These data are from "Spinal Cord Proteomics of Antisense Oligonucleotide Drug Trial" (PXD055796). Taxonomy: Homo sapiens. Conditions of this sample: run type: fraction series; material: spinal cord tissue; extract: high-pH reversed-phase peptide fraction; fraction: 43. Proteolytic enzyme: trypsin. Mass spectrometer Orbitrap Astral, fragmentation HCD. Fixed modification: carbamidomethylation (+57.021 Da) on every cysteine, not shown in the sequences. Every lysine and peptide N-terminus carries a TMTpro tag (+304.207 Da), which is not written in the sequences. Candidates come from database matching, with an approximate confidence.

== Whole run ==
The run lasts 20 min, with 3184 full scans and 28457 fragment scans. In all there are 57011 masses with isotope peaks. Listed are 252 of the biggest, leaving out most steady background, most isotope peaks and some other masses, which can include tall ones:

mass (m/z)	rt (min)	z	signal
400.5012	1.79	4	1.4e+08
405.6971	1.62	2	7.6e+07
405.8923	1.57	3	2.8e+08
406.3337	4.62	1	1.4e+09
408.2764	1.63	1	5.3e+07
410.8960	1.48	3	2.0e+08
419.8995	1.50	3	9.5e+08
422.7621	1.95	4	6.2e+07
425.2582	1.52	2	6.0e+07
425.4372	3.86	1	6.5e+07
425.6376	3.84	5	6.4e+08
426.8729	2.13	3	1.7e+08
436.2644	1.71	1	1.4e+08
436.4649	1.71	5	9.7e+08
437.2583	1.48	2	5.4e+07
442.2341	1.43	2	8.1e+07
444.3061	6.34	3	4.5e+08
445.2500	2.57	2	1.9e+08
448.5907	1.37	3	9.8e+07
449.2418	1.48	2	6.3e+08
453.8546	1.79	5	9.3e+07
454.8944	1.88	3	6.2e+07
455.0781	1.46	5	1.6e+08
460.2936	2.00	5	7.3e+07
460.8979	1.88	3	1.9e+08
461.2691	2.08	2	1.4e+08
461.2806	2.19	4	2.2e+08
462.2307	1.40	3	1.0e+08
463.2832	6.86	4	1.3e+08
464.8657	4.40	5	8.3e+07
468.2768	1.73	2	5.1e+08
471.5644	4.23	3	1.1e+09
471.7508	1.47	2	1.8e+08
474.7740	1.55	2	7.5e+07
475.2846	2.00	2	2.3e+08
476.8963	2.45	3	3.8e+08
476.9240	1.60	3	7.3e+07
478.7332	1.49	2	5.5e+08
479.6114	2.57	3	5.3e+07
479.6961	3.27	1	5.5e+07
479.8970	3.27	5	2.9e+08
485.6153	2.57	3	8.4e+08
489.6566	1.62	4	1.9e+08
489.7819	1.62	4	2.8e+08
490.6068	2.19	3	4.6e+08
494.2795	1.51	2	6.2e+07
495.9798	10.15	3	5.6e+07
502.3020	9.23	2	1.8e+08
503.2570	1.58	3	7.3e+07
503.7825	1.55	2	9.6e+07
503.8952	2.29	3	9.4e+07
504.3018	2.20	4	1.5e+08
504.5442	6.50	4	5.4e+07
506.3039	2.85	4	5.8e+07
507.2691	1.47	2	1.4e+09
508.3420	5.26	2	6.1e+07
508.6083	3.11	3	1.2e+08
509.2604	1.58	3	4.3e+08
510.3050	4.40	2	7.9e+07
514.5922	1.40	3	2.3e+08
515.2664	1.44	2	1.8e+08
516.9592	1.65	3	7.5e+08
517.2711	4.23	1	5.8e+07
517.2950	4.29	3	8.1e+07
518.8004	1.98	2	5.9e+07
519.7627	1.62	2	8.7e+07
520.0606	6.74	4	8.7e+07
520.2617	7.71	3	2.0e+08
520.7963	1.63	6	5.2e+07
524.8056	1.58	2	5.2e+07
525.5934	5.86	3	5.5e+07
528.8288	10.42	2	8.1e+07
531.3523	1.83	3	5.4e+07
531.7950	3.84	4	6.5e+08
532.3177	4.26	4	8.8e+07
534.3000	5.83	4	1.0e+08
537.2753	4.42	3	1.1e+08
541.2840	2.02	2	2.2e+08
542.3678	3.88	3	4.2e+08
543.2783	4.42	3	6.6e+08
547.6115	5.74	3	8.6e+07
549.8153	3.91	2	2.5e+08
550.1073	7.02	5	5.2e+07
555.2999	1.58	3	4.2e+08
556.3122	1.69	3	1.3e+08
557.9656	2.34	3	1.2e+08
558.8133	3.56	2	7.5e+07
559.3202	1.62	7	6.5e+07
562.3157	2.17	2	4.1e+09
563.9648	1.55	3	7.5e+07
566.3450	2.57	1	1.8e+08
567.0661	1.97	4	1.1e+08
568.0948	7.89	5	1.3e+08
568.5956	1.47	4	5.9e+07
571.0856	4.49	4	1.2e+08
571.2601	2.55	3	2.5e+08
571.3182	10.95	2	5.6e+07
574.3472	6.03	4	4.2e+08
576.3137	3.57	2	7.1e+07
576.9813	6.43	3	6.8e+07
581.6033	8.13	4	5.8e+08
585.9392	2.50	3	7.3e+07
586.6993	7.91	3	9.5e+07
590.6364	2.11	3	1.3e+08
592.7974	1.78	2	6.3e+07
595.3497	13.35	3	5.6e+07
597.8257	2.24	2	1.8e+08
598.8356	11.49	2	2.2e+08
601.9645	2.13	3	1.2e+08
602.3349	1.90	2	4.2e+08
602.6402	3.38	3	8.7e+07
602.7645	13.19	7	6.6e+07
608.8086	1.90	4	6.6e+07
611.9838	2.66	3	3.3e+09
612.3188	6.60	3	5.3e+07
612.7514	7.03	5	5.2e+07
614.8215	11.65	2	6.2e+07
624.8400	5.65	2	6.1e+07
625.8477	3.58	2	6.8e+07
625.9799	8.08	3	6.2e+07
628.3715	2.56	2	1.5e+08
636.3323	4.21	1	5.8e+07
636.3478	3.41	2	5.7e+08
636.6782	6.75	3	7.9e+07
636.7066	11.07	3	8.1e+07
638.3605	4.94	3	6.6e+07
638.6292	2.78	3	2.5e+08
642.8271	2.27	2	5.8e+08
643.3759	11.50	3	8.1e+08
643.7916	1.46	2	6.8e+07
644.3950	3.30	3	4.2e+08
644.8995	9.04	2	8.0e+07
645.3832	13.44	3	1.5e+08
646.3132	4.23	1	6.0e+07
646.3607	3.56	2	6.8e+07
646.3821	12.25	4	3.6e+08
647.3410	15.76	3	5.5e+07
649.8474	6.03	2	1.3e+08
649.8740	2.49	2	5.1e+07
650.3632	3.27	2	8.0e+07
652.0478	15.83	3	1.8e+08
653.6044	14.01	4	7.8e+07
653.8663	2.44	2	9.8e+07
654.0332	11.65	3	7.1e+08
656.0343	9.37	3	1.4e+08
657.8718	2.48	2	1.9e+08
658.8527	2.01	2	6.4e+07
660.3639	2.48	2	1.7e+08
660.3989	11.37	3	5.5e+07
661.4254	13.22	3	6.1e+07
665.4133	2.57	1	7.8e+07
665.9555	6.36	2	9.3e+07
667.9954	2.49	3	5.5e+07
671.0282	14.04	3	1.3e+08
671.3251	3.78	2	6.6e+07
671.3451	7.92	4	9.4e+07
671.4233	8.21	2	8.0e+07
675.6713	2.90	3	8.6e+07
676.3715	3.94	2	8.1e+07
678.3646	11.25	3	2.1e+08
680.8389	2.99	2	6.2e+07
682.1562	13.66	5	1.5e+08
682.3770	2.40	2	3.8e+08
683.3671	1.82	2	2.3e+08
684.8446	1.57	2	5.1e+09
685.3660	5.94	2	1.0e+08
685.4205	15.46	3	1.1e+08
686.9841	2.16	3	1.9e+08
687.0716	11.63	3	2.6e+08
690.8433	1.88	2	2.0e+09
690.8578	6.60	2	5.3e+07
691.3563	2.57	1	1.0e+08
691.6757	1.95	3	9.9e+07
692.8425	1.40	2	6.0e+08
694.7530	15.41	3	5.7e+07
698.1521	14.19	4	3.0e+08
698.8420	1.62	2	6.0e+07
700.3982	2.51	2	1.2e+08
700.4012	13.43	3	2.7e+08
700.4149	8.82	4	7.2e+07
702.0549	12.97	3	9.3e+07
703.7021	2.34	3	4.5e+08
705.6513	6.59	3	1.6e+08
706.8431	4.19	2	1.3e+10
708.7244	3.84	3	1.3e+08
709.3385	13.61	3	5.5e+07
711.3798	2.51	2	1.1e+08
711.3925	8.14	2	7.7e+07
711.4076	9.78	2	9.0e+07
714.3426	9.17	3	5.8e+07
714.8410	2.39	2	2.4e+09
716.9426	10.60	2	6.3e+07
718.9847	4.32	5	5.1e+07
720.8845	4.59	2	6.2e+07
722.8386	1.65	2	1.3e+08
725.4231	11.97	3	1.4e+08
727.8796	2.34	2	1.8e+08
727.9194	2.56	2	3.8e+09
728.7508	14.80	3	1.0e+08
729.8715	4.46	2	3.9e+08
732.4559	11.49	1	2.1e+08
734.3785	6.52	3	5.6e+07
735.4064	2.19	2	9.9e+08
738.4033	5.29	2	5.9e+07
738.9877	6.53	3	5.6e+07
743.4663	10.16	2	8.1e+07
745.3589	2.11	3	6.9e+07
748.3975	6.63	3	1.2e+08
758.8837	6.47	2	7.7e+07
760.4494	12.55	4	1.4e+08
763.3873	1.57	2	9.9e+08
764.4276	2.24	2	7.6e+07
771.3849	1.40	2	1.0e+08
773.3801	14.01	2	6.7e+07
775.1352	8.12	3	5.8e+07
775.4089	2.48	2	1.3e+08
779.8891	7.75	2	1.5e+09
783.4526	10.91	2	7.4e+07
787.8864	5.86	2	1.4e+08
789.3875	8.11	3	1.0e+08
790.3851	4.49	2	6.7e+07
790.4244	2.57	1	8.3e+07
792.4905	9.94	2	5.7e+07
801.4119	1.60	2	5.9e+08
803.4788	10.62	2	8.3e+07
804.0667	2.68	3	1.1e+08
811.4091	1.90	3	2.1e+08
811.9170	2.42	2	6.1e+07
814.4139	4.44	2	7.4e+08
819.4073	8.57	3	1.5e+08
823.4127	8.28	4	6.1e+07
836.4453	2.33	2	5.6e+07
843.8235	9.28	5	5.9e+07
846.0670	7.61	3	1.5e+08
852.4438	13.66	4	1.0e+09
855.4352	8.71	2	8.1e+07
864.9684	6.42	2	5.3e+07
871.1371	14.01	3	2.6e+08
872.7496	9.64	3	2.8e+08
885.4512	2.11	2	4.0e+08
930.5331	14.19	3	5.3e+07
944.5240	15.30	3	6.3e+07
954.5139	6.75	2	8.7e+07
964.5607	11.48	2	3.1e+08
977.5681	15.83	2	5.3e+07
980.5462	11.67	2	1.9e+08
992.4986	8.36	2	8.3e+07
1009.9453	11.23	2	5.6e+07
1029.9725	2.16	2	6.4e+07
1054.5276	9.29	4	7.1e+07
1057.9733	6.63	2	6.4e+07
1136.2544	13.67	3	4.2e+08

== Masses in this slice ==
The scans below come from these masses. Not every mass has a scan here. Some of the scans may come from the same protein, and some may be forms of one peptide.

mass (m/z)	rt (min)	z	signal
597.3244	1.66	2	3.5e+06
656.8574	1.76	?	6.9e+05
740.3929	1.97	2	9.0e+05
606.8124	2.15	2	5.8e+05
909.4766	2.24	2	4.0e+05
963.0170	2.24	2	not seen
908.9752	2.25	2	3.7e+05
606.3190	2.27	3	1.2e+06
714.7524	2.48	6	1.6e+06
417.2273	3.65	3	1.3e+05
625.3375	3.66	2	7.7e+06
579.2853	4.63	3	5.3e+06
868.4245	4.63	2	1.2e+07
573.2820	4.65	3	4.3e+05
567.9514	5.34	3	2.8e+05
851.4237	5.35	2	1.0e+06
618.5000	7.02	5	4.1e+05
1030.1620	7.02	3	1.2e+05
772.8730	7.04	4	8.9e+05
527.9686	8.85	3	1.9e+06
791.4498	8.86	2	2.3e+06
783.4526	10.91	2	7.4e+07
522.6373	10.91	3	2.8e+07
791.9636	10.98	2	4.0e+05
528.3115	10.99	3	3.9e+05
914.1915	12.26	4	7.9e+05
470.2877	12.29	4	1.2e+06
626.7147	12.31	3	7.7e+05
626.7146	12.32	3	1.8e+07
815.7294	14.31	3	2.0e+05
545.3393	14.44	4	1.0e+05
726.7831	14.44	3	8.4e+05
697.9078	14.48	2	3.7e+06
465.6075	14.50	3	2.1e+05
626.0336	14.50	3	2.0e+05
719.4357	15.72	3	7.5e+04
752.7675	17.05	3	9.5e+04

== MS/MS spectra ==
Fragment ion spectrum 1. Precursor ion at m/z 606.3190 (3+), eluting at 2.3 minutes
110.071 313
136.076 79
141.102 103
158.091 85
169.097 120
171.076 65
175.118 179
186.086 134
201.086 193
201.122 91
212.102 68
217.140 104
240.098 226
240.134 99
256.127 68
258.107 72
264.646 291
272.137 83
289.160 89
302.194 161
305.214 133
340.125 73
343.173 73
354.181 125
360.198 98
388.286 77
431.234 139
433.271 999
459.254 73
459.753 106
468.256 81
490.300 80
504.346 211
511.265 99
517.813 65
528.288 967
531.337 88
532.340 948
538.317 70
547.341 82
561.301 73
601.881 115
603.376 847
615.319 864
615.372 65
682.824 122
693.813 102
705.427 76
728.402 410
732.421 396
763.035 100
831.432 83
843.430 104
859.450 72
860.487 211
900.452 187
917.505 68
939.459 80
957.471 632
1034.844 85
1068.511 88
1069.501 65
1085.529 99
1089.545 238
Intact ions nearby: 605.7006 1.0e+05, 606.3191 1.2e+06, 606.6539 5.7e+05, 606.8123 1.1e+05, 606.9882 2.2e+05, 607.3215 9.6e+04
Peptide: QVAEQGGDLSPAANR
Match confidence: 99%
Peak identities: [(141.102, "int(PA-CO)"), (158.091, "y1-NH3"), (169.097, "int(PA)"), (175.118, "y1"), (186.086, "int(QG)"), (201.086, "int(AE)"), (201.122, "int(LS)"), (240.098, "int(EQ-H2O)"), (240.134, "int(PAA)"), (256.127, "int(SPA)"), (258.107, "int(EQ)"), (264.646, "y5 2+"), (272.137, "y2-NH3"), (289.160, "y2"), (305.214, "cleaved tag"), (343.173, "y3-NH3"), (360.198, "y3"), (431.234, "y4"), (433.271, "b1"), (504.346, "a2"), (511.265, "y5-NH3"), (528.288, "y5"), (532.340, "b2"), (603.376, "b3"), (615.319, "y6"), (728.402, "y7"), (732.421, "b4"), (843.430, "y8"), (900.452, "y9"), (917.505, "b6"), (939.459, "y10-H2O"), (957.471, "y10"), (1068.511, "y11-NH3"), (1085.529, "y11"), (1089.545, "b8")]

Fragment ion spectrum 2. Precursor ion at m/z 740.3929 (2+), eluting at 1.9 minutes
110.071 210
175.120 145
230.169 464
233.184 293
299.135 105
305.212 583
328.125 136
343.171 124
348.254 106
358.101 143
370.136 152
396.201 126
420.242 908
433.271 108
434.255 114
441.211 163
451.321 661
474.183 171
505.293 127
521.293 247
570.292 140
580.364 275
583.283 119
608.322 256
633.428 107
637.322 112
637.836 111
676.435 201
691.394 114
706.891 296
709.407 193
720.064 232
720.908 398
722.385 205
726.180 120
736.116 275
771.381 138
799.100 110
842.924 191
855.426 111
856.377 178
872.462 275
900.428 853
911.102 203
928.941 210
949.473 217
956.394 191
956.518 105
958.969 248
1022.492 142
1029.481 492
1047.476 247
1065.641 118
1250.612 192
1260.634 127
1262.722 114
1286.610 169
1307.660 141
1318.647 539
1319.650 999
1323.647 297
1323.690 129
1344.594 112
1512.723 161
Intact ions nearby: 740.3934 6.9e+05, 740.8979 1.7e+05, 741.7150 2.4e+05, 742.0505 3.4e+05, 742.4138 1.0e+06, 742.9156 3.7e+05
Peptide: DTSYEEK
Match confidence: 99%
Peak identities: [(305.212, "cleaved tag"), (420.242, "b1"), (451.321, "y1"), (521.293, "b2"), (580.364, "y2"), (608.322, "b3"), (691.394, "y3-H2O"), (709.407, "y3"), (771.381, "b4"), (872.462, "y4"), (900.428, "b5")]

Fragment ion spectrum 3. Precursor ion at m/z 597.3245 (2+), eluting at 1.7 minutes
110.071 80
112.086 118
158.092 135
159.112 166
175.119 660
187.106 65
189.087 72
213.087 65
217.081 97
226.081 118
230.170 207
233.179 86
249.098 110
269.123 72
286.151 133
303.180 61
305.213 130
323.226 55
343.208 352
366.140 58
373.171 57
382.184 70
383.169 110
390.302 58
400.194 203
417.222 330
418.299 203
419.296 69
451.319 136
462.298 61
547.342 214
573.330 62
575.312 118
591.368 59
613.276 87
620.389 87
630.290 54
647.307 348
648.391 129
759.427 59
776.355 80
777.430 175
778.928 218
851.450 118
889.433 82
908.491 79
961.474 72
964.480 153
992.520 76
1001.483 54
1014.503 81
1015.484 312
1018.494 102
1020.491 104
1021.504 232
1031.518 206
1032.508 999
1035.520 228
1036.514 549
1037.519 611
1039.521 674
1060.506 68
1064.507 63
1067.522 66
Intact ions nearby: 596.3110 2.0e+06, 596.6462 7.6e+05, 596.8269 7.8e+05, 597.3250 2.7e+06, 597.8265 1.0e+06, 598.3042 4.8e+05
Peptide: LETENQR
Match confidence: 99%
Peak identities: [(112.086, "R-NH3 immonium"), (158.092, "y1-NH3"), (175.119, "y1"), (286.151, "y2-NH3"), (303.180, "y2"), (305.213, "cleaved tag"), (390.302, "a1"), (400.194, "y3-NH3"), (417.222, "y3"), (418.299, "b1"), (547.342, "b2"), (620.389, "a3"), (630.290, "y5-NH3"), (647.307, "y5"), (648.391, "b3"), (759.427, "b4-H2O"), (776.355, "y6"), (777.430, "b4")]

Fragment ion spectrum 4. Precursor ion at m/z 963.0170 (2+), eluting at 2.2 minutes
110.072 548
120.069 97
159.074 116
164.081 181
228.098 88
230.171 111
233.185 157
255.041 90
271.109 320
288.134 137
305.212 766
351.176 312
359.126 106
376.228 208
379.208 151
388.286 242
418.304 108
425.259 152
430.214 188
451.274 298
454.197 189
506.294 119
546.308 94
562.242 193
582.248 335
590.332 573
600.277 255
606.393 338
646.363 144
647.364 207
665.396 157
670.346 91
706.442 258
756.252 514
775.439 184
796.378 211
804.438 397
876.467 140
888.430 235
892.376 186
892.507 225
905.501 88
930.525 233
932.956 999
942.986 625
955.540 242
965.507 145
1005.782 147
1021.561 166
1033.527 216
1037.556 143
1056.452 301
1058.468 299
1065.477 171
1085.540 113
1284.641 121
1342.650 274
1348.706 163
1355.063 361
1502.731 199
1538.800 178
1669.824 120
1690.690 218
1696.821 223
Peptide: EAAAQEAGADTPGK as its M+1 isotope
Match confidence: 60%
Peak identities: [(647.364, "b4"), (706.442, "y4"), (804.438, "y5-NH3"), (892.507, "y6"), (1348.706, "y11")]

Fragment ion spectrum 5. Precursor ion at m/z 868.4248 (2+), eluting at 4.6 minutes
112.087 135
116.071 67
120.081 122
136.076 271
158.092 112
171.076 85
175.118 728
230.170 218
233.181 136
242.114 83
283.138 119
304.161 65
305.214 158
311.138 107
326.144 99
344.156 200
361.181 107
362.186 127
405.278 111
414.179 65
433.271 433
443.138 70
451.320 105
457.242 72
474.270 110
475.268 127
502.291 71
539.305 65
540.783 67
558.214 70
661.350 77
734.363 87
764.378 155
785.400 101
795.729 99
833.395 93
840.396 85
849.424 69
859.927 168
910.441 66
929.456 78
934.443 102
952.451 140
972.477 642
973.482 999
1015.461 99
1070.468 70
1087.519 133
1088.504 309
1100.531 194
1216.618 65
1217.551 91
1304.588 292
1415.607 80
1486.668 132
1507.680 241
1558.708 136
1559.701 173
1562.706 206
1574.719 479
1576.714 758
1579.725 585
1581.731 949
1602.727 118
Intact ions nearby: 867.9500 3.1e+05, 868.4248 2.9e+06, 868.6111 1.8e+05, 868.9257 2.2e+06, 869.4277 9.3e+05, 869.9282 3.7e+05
Peptide: QSEDSTFYLGER
Match confidence: 99%
Peak identities: [(112.087, "R-NH3 immonium"), (120.081, "F immonium"), (136.076, "Y immonium"), (158.092, "y1-NH3"), (175.118, "y1"), (304.161, "y2"), (305.214, "cleaved tag"), (344.156, "y3-NH3"), (361.181, "y3"), (405.278, "a1"), (433.271, "b1"), (457.242, "y4-NH3"), (474.270, "y4"), (502.291, "b2-H2O"), (764.378, "b4"), (833.395, "b5-H2O"), (934.443, "b6-H2O"), (952.451, "b6"), (972.477, "y8"), (1070.468, "y9-NH3"), (1087.519, "y9")]

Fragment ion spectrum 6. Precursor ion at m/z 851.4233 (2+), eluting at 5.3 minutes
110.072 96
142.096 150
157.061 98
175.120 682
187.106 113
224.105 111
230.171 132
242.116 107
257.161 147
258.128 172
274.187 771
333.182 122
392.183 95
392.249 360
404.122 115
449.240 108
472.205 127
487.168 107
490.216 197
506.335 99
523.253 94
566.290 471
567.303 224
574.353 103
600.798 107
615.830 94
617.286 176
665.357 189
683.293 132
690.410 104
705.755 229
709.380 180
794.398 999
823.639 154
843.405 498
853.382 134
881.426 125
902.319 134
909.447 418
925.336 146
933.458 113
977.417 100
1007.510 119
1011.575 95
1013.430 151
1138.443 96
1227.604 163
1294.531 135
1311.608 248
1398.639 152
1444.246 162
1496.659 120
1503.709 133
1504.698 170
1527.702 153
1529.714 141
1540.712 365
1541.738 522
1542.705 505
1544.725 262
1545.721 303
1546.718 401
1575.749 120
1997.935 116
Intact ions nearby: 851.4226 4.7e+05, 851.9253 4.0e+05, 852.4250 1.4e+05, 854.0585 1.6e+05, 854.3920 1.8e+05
Peptide: SLCQDVEYEVR
Match confidence: 99%
Peak identities: [(175.120, "y1"), (257.161, "y2-NH3"), (274.187, "y2"), (392.183, "int(VEY)"), (392.249, "b1"), (404.122, "int(CQD)"), (472.205, "int(QDVE)"), (566.290, "y4"), (665.357, "b3"), (794.398, "y6"), (909.447, "y7"), (1007.510, "b6"), (1527.702, "b10")]

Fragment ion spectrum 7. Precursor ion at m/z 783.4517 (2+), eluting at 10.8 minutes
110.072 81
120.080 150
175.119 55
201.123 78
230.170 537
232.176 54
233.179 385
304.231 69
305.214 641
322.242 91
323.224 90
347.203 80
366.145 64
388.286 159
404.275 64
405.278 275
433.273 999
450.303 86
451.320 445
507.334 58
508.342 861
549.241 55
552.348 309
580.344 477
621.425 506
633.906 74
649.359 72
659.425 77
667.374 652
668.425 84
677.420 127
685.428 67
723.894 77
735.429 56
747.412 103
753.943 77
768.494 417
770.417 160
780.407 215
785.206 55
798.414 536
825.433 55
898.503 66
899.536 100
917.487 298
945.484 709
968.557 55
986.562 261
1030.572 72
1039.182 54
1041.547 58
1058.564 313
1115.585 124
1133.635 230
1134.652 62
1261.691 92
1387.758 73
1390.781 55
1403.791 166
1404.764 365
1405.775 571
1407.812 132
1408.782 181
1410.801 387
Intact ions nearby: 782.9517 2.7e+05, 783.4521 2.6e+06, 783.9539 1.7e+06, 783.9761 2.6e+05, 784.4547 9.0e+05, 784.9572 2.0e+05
Peptide: QFSMFLGK
Match confidence: 99%
Peak identities: [(120.080, "F immonium"), (305.214, "cleaved tag"), (366.145, "int(FSM)"), (405.278, "a1"), (433.273, "b1"), (451.320, "y1"), (508.342, "y2"), (552.348, "a2"), (580.344, "b2"), (621.425, "y3"), (649.359, "b3-H2O"), (667.374, "b3"), (768.494, "y4"), (770.417, "a4"), (780.407, "b4-H2O"), (798.414, "b4"), (899.536, "y5"), (917.487, "a5"), (945.484, "b5"), (968.557, "y6-H2O"), (986.562, "y6"), (1030.572, "a6"), (1041.547, "b6-NH3"), (1058.564, "b6"), (1115.585, "b7"), (1133.635, "y7")]

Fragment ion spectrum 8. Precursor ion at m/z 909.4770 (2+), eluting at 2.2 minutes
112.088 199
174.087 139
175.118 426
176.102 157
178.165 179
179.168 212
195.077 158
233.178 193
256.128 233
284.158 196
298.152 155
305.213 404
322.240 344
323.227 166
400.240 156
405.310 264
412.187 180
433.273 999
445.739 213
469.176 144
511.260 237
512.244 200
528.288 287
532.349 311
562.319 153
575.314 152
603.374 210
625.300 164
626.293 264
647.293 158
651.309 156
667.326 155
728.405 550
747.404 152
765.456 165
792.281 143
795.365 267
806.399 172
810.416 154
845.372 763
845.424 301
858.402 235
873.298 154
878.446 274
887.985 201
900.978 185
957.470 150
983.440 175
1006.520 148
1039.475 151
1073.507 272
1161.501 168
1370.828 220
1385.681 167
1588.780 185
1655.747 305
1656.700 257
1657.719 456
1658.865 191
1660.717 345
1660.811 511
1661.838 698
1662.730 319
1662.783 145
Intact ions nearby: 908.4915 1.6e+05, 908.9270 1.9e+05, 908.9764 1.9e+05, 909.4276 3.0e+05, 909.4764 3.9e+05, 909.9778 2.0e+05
Peptide: QVAEQGGDLSPAANR as its M+1 isotope
Match confidence: 99%
Peak identities: [(112.088, "R-NH3 immonium"), (175.118, "y1"), (305.213, "cleaved tag"), (433.273, "b1"), (511.260, "y5-NH3"), (528.288, "y5"), (532.349, "b2"), (603.374, "b3"), (728.405, "y7"), (957.470, "y10")]

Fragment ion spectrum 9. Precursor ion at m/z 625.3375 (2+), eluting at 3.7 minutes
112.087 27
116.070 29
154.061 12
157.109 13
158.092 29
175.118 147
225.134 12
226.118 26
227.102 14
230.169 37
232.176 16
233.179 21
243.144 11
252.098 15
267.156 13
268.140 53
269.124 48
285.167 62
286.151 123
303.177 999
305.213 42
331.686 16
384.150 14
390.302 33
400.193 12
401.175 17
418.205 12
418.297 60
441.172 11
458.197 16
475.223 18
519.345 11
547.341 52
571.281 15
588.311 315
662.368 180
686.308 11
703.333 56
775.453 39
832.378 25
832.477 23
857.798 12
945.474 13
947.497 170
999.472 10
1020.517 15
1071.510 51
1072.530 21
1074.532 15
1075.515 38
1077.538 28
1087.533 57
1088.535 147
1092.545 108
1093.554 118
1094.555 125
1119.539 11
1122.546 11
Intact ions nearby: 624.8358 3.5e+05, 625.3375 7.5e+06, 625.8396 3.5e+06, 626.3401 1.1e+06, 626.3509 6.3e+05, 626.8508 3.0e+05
Peptide: LEDLGDQR
Match confidence: 99%
Peak identities: [(112.087, "R-NH3 immonium"), (157.109, "y1-H2O"), (158.092, "y1-NH3"), (175.118, "y1"), (285.167, "y2-H2O"), (286.151, "y2-NH3"), (303.177, "y2"), (305.213, "cleaved tag"), (390.302, "a1"), (400.193, "y3-H2O"), (401.175, "y3-NH3"), (418.205, "y3"), (418.297, "b1"), (458.197, "y4-NH3"), (475.223, "y4"), (519.345, "a2"), (547.341, "b2"), (571.281, "y5-NH3"), (588.311, "y5"), (662.368, "b3"), (686.308, "y6-NH3"), (703.333, "y6"), (775.453, "b4"), (832.378, "y7"), (832.477, "b5"), (947.497, "b6")]

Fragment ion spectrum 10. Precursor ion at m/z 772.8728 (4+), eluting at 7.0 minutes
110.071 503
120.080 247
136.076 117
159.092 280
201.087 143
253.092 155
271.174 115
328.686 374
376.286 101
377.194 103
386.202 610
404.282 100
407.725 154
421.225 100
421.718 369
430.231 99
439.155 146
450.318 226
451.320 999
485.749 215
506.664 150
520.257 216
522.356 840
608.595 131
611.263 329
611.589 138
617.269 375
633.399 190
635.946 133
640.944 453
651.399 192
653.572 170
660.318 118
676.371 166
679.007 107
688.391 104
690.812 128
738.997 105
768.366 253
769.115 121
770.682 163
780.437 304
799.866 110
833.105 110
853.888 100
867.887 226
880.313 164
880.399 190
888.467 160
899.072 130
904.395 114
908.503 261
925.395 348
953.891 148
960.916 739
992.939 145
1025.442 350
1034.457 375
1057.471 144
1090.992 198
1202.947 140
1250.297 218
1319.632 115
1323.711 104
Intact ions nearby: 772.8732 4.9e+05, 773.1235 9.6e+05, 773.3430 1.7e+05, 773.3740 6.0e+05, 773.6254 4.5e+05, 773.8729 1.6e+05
Peptide: VHN[+0.9840]DAQSFDYDHDAFLGAEEAK
Match confidence: 98%
Peak identities: [(110.071, "H immonium"), (120.080, "F immonium"), (136.076, "Y immonium"), (201.087, "int(AE)"), (253.092, "int(HN[+0.9840])"), (271.174, "b2 2+"), (328.686, "b3 2+"), (376.286, "a1"), (377.194, "b4-H2O 2+"), (386.202, "b4 2+"), (404.282, "b1"), (421.718, "b5 2+"), (439.155, "int(HN[+0.9840]DA)"), (451.320, "y1"), (485.749, "b6 2+"), (520.257, "b7-H2O 2+"), (522.356, "y2"), (617.269, "b13 3+"), (640.944, "b14 3+"), (651.399, "y3"), (660.318, "b9 2+"), (768.366, "precursor-H2O 4+"), (780.437, "y4"), (867.887, "b12 2+"), (908.503, "y6"), (925.395, "b13 2+"), (960.916, "b14 2+"), (1025.442, "b15-H2O 2+"), (1034.457, "b15 2+"), (1090.992, "b16 2+"), (1319.632, "b9")]

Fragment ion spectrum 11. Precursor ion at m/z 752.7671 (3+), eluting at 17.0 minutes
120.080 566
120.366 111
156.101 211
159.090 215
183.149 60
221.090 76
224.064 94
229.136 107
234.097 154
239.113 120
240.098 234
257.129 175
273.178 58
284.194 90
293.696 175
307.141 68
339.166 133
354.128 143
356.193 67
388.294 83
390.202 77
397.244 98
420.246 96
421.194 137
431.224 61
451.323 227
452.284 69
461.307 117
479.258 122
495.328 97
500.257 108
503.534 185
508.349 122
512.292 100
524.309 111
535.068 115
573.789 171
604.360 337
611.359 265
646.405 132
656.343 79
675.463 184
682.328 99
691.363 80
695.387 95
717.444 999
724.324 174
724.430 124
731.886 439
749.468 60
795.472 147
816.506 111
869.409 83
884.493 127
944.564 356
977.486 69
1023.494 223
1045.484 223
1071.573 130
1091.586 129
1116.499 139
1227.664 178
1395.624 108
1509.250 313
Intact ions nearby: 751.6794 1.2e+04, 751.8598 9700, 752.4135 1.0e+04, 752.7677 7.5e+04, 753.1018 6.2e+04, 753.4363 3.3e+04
Peptide: DIALVQQLFEALCK
Match confidence: 99%
Peak identities: [(120.080, "F immonium"), (284.194, "int(ALV)"), (356.193, "int(VQQ)"), (390.202, "int(LFE)"), (420.246, "b1"), (451.323, "y1"), (604.360, "b3"), (611.359, "y2"), (717.444, "b4"), (724.430, "y3"), (795.472, "y4"), (816.506, "b5"), (944.564, "b6"), (1071.573, "y6")]

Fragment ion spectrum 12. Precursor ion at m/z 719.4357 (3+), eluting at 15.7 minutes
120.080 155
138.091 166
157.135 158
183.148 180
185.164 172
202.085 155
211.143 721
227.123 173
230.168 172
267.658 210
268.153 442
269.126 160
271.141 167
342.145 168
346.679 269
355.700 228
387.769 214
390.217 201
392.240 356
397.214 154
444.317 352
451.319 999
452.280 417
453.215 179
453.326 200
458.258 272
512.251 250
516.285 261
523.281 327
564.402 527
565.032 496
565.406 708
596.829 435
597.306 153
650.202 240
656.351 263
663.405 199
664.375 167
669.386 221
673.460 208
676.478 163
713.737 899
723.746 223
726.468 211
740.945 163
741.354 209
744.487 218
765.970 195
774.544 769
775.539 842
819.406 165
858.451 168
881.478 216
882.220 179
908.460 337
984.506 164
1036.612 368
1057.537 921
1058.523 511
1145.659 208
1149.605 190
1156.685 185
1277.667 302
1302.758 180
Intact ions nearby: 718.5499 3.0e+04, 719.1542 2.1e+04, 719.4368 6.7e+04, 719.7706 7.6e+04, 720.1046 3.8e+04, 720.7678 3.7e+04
Peptide: FQEFSNIVIPLIK
Match confidence: 98%
Peak identities: [(120.080, "F immonium"), (387.769, "y4 2+"), (444.317, "y5 2+"), (451.319, "y1"), (452.280, "b1"), (564.402, "y2"), (774.544, "y4"), (1057.537, "b6")]

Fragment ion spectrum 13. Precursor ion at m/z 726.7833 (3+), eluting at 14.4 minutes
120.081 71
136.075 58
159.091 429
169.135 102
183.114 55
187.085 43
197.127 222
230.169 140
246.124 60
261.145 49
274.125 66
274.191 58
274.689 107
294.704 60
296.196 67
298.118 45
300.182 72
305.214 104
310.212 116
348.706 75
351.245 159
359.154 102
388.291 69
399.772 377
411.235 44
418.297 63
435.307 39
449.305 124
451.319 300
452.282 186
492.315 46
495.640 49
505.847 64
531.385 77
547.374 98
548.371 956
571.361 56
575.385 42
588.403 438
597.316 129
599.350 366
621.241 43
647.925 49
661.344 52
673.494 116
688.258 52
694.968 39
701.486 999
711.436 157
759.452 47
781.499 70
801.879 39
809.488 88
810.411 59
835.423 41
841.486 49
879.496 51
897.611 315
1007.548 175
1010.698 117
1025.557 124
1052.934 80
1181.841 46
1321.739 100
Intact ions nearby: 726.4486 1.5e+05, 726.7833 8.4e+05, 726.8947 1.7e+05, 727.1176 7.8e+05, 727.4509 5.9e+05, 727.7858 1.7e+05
Peptide: ILGIPVIVTEQYPK
Match confidence: 99%
Peak identities: [(136.075, "Y immonium"), (169.135, "int(PV-CO)"), (197.127, "int(PV)"), (274.689, "y2 2+"), (305.214, "cleaved tag"), (310.212, "int(IPV)"), (359.154, "int(TEQ)"), (418.297, "b1"), (451.319, "y1"), (531.385, "b2"), (548.371, "y2"), (588.403, "b3"), (673.494, "a4"), (701.486, "b4"), (711.436, "y3"), (897.611, "b6"), (1010.698, "b7")]

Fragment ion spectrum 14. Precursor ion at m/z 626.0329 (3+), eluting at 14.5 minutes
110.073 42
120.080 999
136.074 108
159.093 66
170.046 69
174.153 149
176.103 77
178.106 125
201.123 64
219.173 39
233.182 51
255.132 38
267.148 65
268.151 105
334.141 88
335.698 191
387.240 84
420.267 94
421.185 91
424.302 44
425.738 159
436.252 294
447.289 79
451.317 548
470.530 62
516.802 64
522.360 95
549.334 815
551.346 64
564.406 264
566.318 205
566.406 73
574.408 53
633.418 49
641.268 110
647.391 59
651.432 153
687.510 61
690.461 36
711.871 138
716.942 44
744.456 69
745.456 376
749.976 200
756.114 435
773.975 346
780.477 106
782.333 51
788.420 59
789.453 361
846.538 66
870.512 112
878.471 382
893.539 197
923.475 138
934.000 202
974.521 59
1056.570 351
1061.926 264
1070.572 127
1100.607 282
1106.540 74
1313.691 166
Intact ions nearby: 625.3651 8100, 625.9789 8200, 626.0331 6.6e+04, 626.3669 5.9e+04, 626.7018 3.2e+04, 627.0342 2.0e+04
Peptide: MLPVFFGESIK
Match confidence: 99%
Peak identities: [(120.080, "F immonium"), (436.252, "b1"), (451.317, "y1"), (549.334, "b2"), (564.406, "y2"), (566.318, "y7 2+"), (633.418, "y3-H2O"), (651.432, "y3"), (745.456, "b4"), (780.477, "y4")]

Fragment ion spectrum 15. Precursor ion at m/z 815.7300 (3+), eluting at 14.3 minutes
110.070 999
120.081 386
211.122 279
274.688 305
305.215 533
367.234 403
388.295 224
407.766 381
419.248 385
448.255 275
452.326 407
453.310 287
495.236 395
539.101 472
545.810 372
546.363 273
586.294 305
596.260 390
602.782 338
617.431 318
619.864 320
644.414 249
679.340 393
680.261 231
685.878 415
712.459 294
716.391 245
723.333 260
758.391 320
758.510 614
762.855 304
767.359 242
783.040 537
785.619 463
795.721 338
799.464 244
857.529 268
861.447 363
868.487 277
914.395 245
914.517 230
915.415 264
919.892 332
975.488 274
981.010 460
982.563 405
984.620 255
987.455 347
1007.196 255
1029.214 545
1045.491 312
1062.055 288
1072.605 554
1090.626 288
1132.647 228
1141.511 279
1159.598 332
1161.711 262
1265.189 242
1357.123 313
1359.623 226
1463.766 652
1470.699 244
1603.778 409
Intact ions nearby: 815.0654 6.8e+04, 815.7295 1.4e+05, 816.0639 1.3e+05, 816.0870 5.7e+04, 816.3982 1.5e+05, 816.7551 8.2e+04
Peptide: MNEVM[+15.9949]NLAHTFLQNFCR
Match confidence: 60%
Peak identities: [(110.070, "H immonium"), (120.081, "F immonium"), (305.215, "cleaved tag"), (596.260, "y4"), (602.782, "y9-H2O 2+"), (679.340, "b3"), (861.447, "b12 2+"), (975.488, "b6-CH4SO"), (1603.778, "y13-CH4SO")]

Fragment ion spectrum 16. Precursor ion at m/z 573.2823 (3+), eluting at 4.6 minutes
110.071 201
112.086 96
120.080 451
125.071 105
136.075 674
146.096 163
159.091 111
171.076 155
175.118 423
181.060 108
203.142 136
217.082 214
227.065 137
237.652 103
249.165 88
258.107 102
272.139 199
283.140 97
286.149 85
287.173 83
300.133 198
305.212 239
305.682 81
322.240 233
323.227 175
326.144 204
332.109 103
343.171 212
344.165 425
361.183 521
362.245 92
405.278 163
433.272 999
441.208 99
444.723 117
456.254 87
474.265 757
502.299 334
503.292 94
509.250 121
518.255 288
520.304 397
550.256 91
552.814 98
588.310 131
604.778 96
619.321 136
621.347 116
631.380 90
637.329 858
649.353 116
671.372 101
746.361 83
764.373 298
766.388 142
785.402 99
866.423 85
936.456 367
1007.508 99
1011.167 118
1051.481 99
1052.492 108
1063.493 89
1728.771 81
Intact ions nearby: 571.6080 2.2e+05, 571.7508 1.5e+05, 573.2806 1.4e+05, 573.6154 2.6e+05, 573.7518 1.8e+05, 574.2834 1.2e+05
Peptide: not identified

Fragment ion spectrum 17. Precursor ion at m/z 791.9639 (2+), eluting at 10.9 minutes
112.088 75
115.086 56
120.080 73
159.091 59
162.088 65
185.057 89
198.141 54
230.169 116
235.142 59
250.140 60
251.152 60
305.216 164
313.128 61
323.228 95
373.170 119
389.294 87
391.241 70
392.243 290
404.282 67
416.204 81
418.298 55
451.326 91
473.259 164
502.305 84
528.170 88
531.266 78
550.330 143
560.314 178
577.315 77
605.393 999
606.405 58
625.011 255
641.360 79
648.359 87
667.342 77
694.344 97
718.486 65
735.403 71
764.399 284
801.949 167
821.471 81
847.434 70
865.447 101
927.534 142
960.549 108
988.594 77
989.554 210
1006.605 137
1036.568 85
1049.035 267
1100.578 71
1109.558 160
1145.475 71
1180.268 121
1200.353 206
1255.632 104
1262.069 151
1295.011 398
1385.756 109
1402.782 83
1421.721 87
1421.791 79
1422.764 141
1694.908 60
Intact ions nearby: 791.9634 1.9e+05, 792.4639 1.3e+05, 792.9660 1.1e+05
Peptide: SWWTLPGK
Match confidence: 95%
Peak identities: [(159.091, "W immonium"), (392.243, "b1"), (451.326, "y1"), (550.330, "a2"), (560.314, "b2-H2O"), (605.393, "y3"), (718.486, "y4"), (764.399, "b3"), (847.434, "b4-H2O"), (865.447, "b4"), (988.594, "y6-NH3")]

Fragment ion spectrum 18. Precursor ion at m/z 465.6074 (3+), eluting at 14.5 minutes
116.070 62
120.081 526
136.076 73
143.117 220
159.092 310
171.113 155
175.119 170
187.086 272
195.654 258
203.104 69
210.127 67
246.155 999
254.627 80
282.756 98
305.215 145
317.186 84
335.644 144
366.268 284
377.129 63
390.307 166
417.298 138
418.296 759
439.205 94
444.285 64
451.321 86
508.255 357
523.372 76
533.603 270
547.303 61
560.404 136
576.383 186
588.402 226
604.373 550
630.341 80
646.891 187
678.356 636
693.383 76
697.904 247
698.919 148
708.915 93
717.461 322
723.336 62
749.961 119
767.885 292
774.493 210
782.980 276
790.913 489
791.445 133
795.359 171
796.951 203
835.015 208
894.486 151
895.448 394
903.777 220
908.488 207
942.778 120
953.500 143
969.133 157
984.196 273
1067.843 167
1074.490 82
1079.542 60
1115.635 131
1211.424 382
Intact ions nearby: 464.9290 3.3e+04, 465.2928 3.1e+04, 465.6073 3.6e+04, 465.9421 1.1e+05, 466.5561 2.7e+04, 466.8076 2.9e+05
Peptide: IWLGLFDAR
Match confidence: 99%
Peak identities: [(120.081, "F immonium"), (159.092, "W immonium"), (175.119, "y1"), (246.155, "y2"), (254.627, "y4 2+"), (305.215, "cleaved tag"), (390.307, "a1"), (418.296, "b1"), (508.255, "y4"), (576.383, "a2"), (604.373, "b2"), (678.356, "y6"), (697.904, "precursor 2+"), (717.461, "b3"), (774.493, "b4"), (791.445, "y7")]

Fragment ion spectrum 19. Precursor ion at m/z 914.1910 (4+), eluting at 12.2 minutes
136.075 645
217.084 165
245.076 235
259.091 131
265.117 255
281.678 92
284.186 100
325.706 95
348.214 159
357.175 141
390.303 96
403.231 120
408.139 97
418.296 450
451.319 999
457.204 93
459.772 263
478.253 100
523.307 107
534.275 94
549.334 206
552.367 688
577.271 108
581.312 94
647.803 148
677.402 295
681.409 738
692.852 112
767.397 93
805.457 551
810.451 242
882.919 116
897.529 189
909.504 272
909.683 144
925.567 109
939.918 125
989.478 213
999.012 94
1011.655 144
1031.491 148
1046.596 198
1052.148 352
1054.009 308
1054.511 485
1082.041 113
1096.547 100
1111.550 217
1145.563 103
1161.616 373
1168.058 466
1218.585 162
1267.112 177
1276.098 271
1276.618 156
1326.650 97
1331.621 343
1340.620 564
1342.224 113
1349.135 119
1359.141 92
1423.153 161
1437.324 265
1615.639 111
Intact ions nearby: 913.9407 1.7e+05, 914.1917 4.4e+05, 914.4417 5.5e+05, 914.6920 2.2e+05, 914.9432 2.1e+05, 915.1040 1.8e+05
Peptide: LMQQLQDLEECREELDTDEYEETK as its M+1 isotope
Match confidence: 99%
Peak identities: [(136.075, "Y immonium"), (245.076, "int(DE)"), (259.091, "int(EE)"), (357.175, "int(LQD)"), (390.303, "a1"), (408.139, "int(DEY)"), (418.296, "b1"), (451.319, "y1"), (478.253, "y5-H2O 2+"), (549.334, "b2"), (552.367, "y2"), (677.402, "b3"), (681.409, "y3"), (805.457, "b4"), (810.451, "y4"), (909.683, "precursor-NH3 4+"), (989.478, "b13 2+"), (1046.596, "b6"), (1054.009, "b14 2+"), (1054.511, "b14 2+ 13C"), (1161.616, "b7"), (1168.058, "b16 2+"), (1218.585, "b17 2+"), (1276.098, "b18 2+"), (1331.621, "b19-H2O 2+"), (1340.620, "b19 2+")]

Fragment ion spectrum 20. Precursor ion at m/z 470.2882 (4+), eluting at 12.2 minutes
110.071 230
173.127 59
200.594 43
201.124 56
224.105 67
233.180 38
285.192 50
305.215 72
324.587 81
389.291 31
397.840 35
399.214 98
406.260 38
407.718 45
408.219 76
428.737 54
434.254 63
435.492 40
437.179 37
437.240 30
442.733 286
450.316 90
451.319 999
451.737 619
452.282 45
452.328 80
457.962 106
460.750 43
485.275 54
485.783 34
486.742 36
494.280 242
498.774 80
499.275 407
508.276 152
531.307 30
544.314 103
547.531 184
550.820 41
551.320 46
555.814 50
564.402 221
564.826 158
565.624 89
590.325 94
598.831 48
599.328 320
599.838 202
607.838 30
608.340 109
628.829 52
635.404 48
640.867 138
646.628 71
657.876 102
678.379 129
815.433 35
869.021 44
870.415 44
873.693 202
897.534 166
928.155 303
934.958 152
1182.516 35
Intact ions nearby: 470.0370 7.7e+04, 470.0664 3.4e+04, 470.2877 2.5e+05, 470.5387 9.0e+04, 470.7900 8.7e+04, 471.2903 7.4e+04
Peptide: EPFHSILSVLK
Match confidence: 99%
Peak identities: [(110.071, "H immonium"), (173.127, "int(SI-CO)"), (201.124, "int(SI)"), (305.215, "cleaved tag"), (399.214, "b4-H2O 2+"), (406.260, "a1"), (408.219, "b4 2+"), (434.254, "b1"), (442.733, "b5-H2O 2+"), (451.319, "y1"), (451.737, "b5 2+"), (499.275, "b6-H2O 2+"), (508.276, "b6 2+"), (531.307, "b2"), (555.814, "b7-H2O 2+"), (564.402, "y2"), (564.826, "b7 2+"), (599.328, "b8-H2O 2+"), (608.340, "b8 2+"), (657.876, "b9 2+"), (678.379, "b3"), (815.433, "b4")]

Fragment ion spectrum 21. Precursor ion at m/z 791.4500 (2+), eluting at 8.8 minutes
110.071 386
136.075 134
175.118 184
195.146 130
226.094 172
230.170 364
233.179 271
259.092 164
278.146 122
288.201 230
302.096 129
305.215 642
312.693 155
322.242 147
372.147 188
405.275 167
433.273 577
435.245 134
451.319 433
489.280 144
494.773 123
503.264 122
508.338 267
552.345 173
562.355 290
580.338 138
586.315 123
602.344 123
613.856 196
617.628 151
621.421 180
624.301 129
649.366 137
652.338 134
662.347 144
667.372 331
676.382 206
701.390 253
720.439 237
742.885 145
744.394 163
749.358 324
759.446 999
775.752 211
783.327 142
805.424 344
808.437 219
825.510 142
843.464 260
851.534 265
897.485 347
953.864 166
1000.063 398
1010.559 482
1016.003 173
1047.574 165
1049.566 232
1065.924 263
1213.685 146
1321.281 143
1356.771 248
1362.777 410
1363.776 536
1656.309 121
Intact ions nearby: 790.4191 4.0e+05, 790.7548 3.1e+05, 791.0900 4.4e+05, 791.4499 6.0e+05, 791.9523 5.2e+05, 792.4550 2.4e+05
Against scan 7, the neutral mass is about 16.00 Da heavier. Recurring here: that scan's b1, b2, b3, y1, y2 and y3.
Peptide: QFSM[+15.9949]FLGK
Match confidence: 99%
Peak identities: [(305.215, "cleaved tag"), (405.275, "a1"), (433.273, "b1"), (451.319, "y1"), (508.338, "y2"), (552.345, "a2"), (580.338, "b2"), (621.421, "y3"), (649.366, "b3-H2O"), (667.372, "b3"), (759.446, "precursor-CH4SO 2+"), (1010.559, "b6-CH4SO")]

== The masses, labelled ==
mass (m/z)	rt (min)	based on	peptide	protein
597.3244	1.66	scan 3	LETENQR	ADCY8
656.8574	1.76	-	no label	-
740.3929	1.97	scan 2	DTSYEEK	GSTM3
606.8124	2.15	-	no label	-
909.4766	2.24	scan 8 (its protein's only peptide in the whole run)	QVAEQGGDLSPAANR as its M+1 isotope	STK10 (rests on one peptide)
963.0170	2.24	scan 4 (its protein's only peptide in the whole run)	EAAAQEAGADTPGK as its M+1 isotope (uncertain)	FMNL1 (or a close relative), if the peptide is right (rests on one peptide)
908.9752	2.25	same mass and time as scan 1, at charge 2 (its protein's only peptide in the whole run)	QVAEQGGDLSPAANR	STK10 (rests on one peptide)
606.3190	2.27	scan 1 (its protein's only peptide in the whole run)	QVAEQGGDLSPAANR	STK10 (rests on one peptide)
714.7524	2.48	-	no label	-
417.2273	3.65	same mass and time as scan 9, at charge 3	LEDLGDQR	ITPR2
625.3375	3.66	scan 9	LEDLGDQR	ITPR2
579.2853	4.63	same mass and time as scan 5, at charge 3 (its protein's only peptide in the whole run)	QSEDSTFYLGER	CP (rests on one peptide)
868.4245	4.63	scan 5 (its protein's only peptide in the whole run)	QSEDSTFYLGER	CP (rests on one peptide)
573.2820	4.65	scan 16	no label	-
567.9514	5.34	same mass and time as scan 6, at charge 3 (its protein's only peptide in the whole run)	SLCQDVEYEVR	PPP4R4 (rests on one peptide)
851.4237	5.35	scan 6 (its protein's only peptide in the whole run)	SLCQDVEYEVR	PPP4R4 (rests on one peptide)
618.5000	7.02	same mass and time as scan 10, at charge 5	VHN[+0.9840]DAQSFDYDHDAFLGAEEAK	CALU
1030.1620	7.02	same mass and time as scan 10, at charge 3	VHN[+0.9840]DAQSFDYDHDAFLGAEEAK	CALU
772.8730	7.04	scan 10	VHN[+0.9840]DAQSFDYDHDAFLGAEEAK	CALU
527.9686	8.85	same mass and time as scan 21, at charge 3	QFSM[+15.9949]FLGK	GSTM3
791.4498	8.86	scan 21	QFSM[+15.9949]FLGK	GSTM3
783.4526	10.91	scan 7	QFSMFLGK	GSTM3
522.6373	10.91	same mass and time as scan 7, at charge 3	QFSMFLGK	GSTM3
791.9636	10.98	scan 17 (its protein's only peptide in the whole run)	SWWTLPGK	EMP3 (rests on one peptide)
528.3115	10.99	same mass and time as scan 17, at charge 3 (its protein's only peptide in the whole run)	SWWTLPGK	EMP3 (rests on one peptide)
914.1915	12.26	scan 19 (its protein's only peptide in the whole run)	LMQQLQDLEECREELDTDEYEETK as its M+1 isotope	LZIC (rests on one peptide)
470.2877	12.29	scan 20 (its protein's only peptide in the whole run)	EPFHSILSVLK	NAXE (rests on one peptide)
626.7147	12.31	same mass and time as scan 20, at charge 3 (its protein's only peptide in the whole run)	EPFHSILSVLK	NAXE (rests on one peptide)
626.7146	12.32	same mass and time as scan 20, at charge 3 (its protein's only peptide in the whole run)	EPFHSILSVLK	NAXE (rests on one peptide)
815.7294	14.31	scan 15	MNEVM[+15.9949]NLAHTFLQNFCR (uncertain)	ITPR2, if the peptide is right
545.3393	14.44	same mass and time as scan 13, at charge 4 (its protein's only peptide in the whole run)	ILGIPVIVTEQYPK	ISOC1 (rests on one peptide)
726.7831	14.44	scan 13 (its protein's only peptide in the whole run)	ILGIPVIVTEQYPK	ISOC1 (rests on one peptide)
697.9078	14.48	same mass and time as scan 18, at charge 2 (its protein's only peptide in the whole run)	IWLGLFDAR	AGFG2 (rests on one peptide)
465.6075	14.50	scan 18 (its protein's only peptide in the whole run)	IWLGLFDAR	AGFG2 (rests on one peptide)
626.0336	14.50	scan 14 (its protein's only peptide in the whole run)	MLPVFFGESIK	RFLNA (rests on one peptide)
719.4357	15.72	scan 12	FQEFSNIVIPLIK	ECPAS
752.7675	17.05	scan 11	DIALVQQLFEALCK	ECPAS

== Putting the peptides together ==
- Scans 2, 7 and 21: 2 peptides of Glutathione S-transferase Mu 3 (GSTM3, P21266). These scans cover residues 29-35 and 141-148 of its 225 residues.
- Scans 11 and 12: 2 peptides of Proteasome adapter and scaffold protein ECM29 (ECPAS, Q5VYK3). These scans cover residues 437-450 and 1651-1663 of its 1845 residues.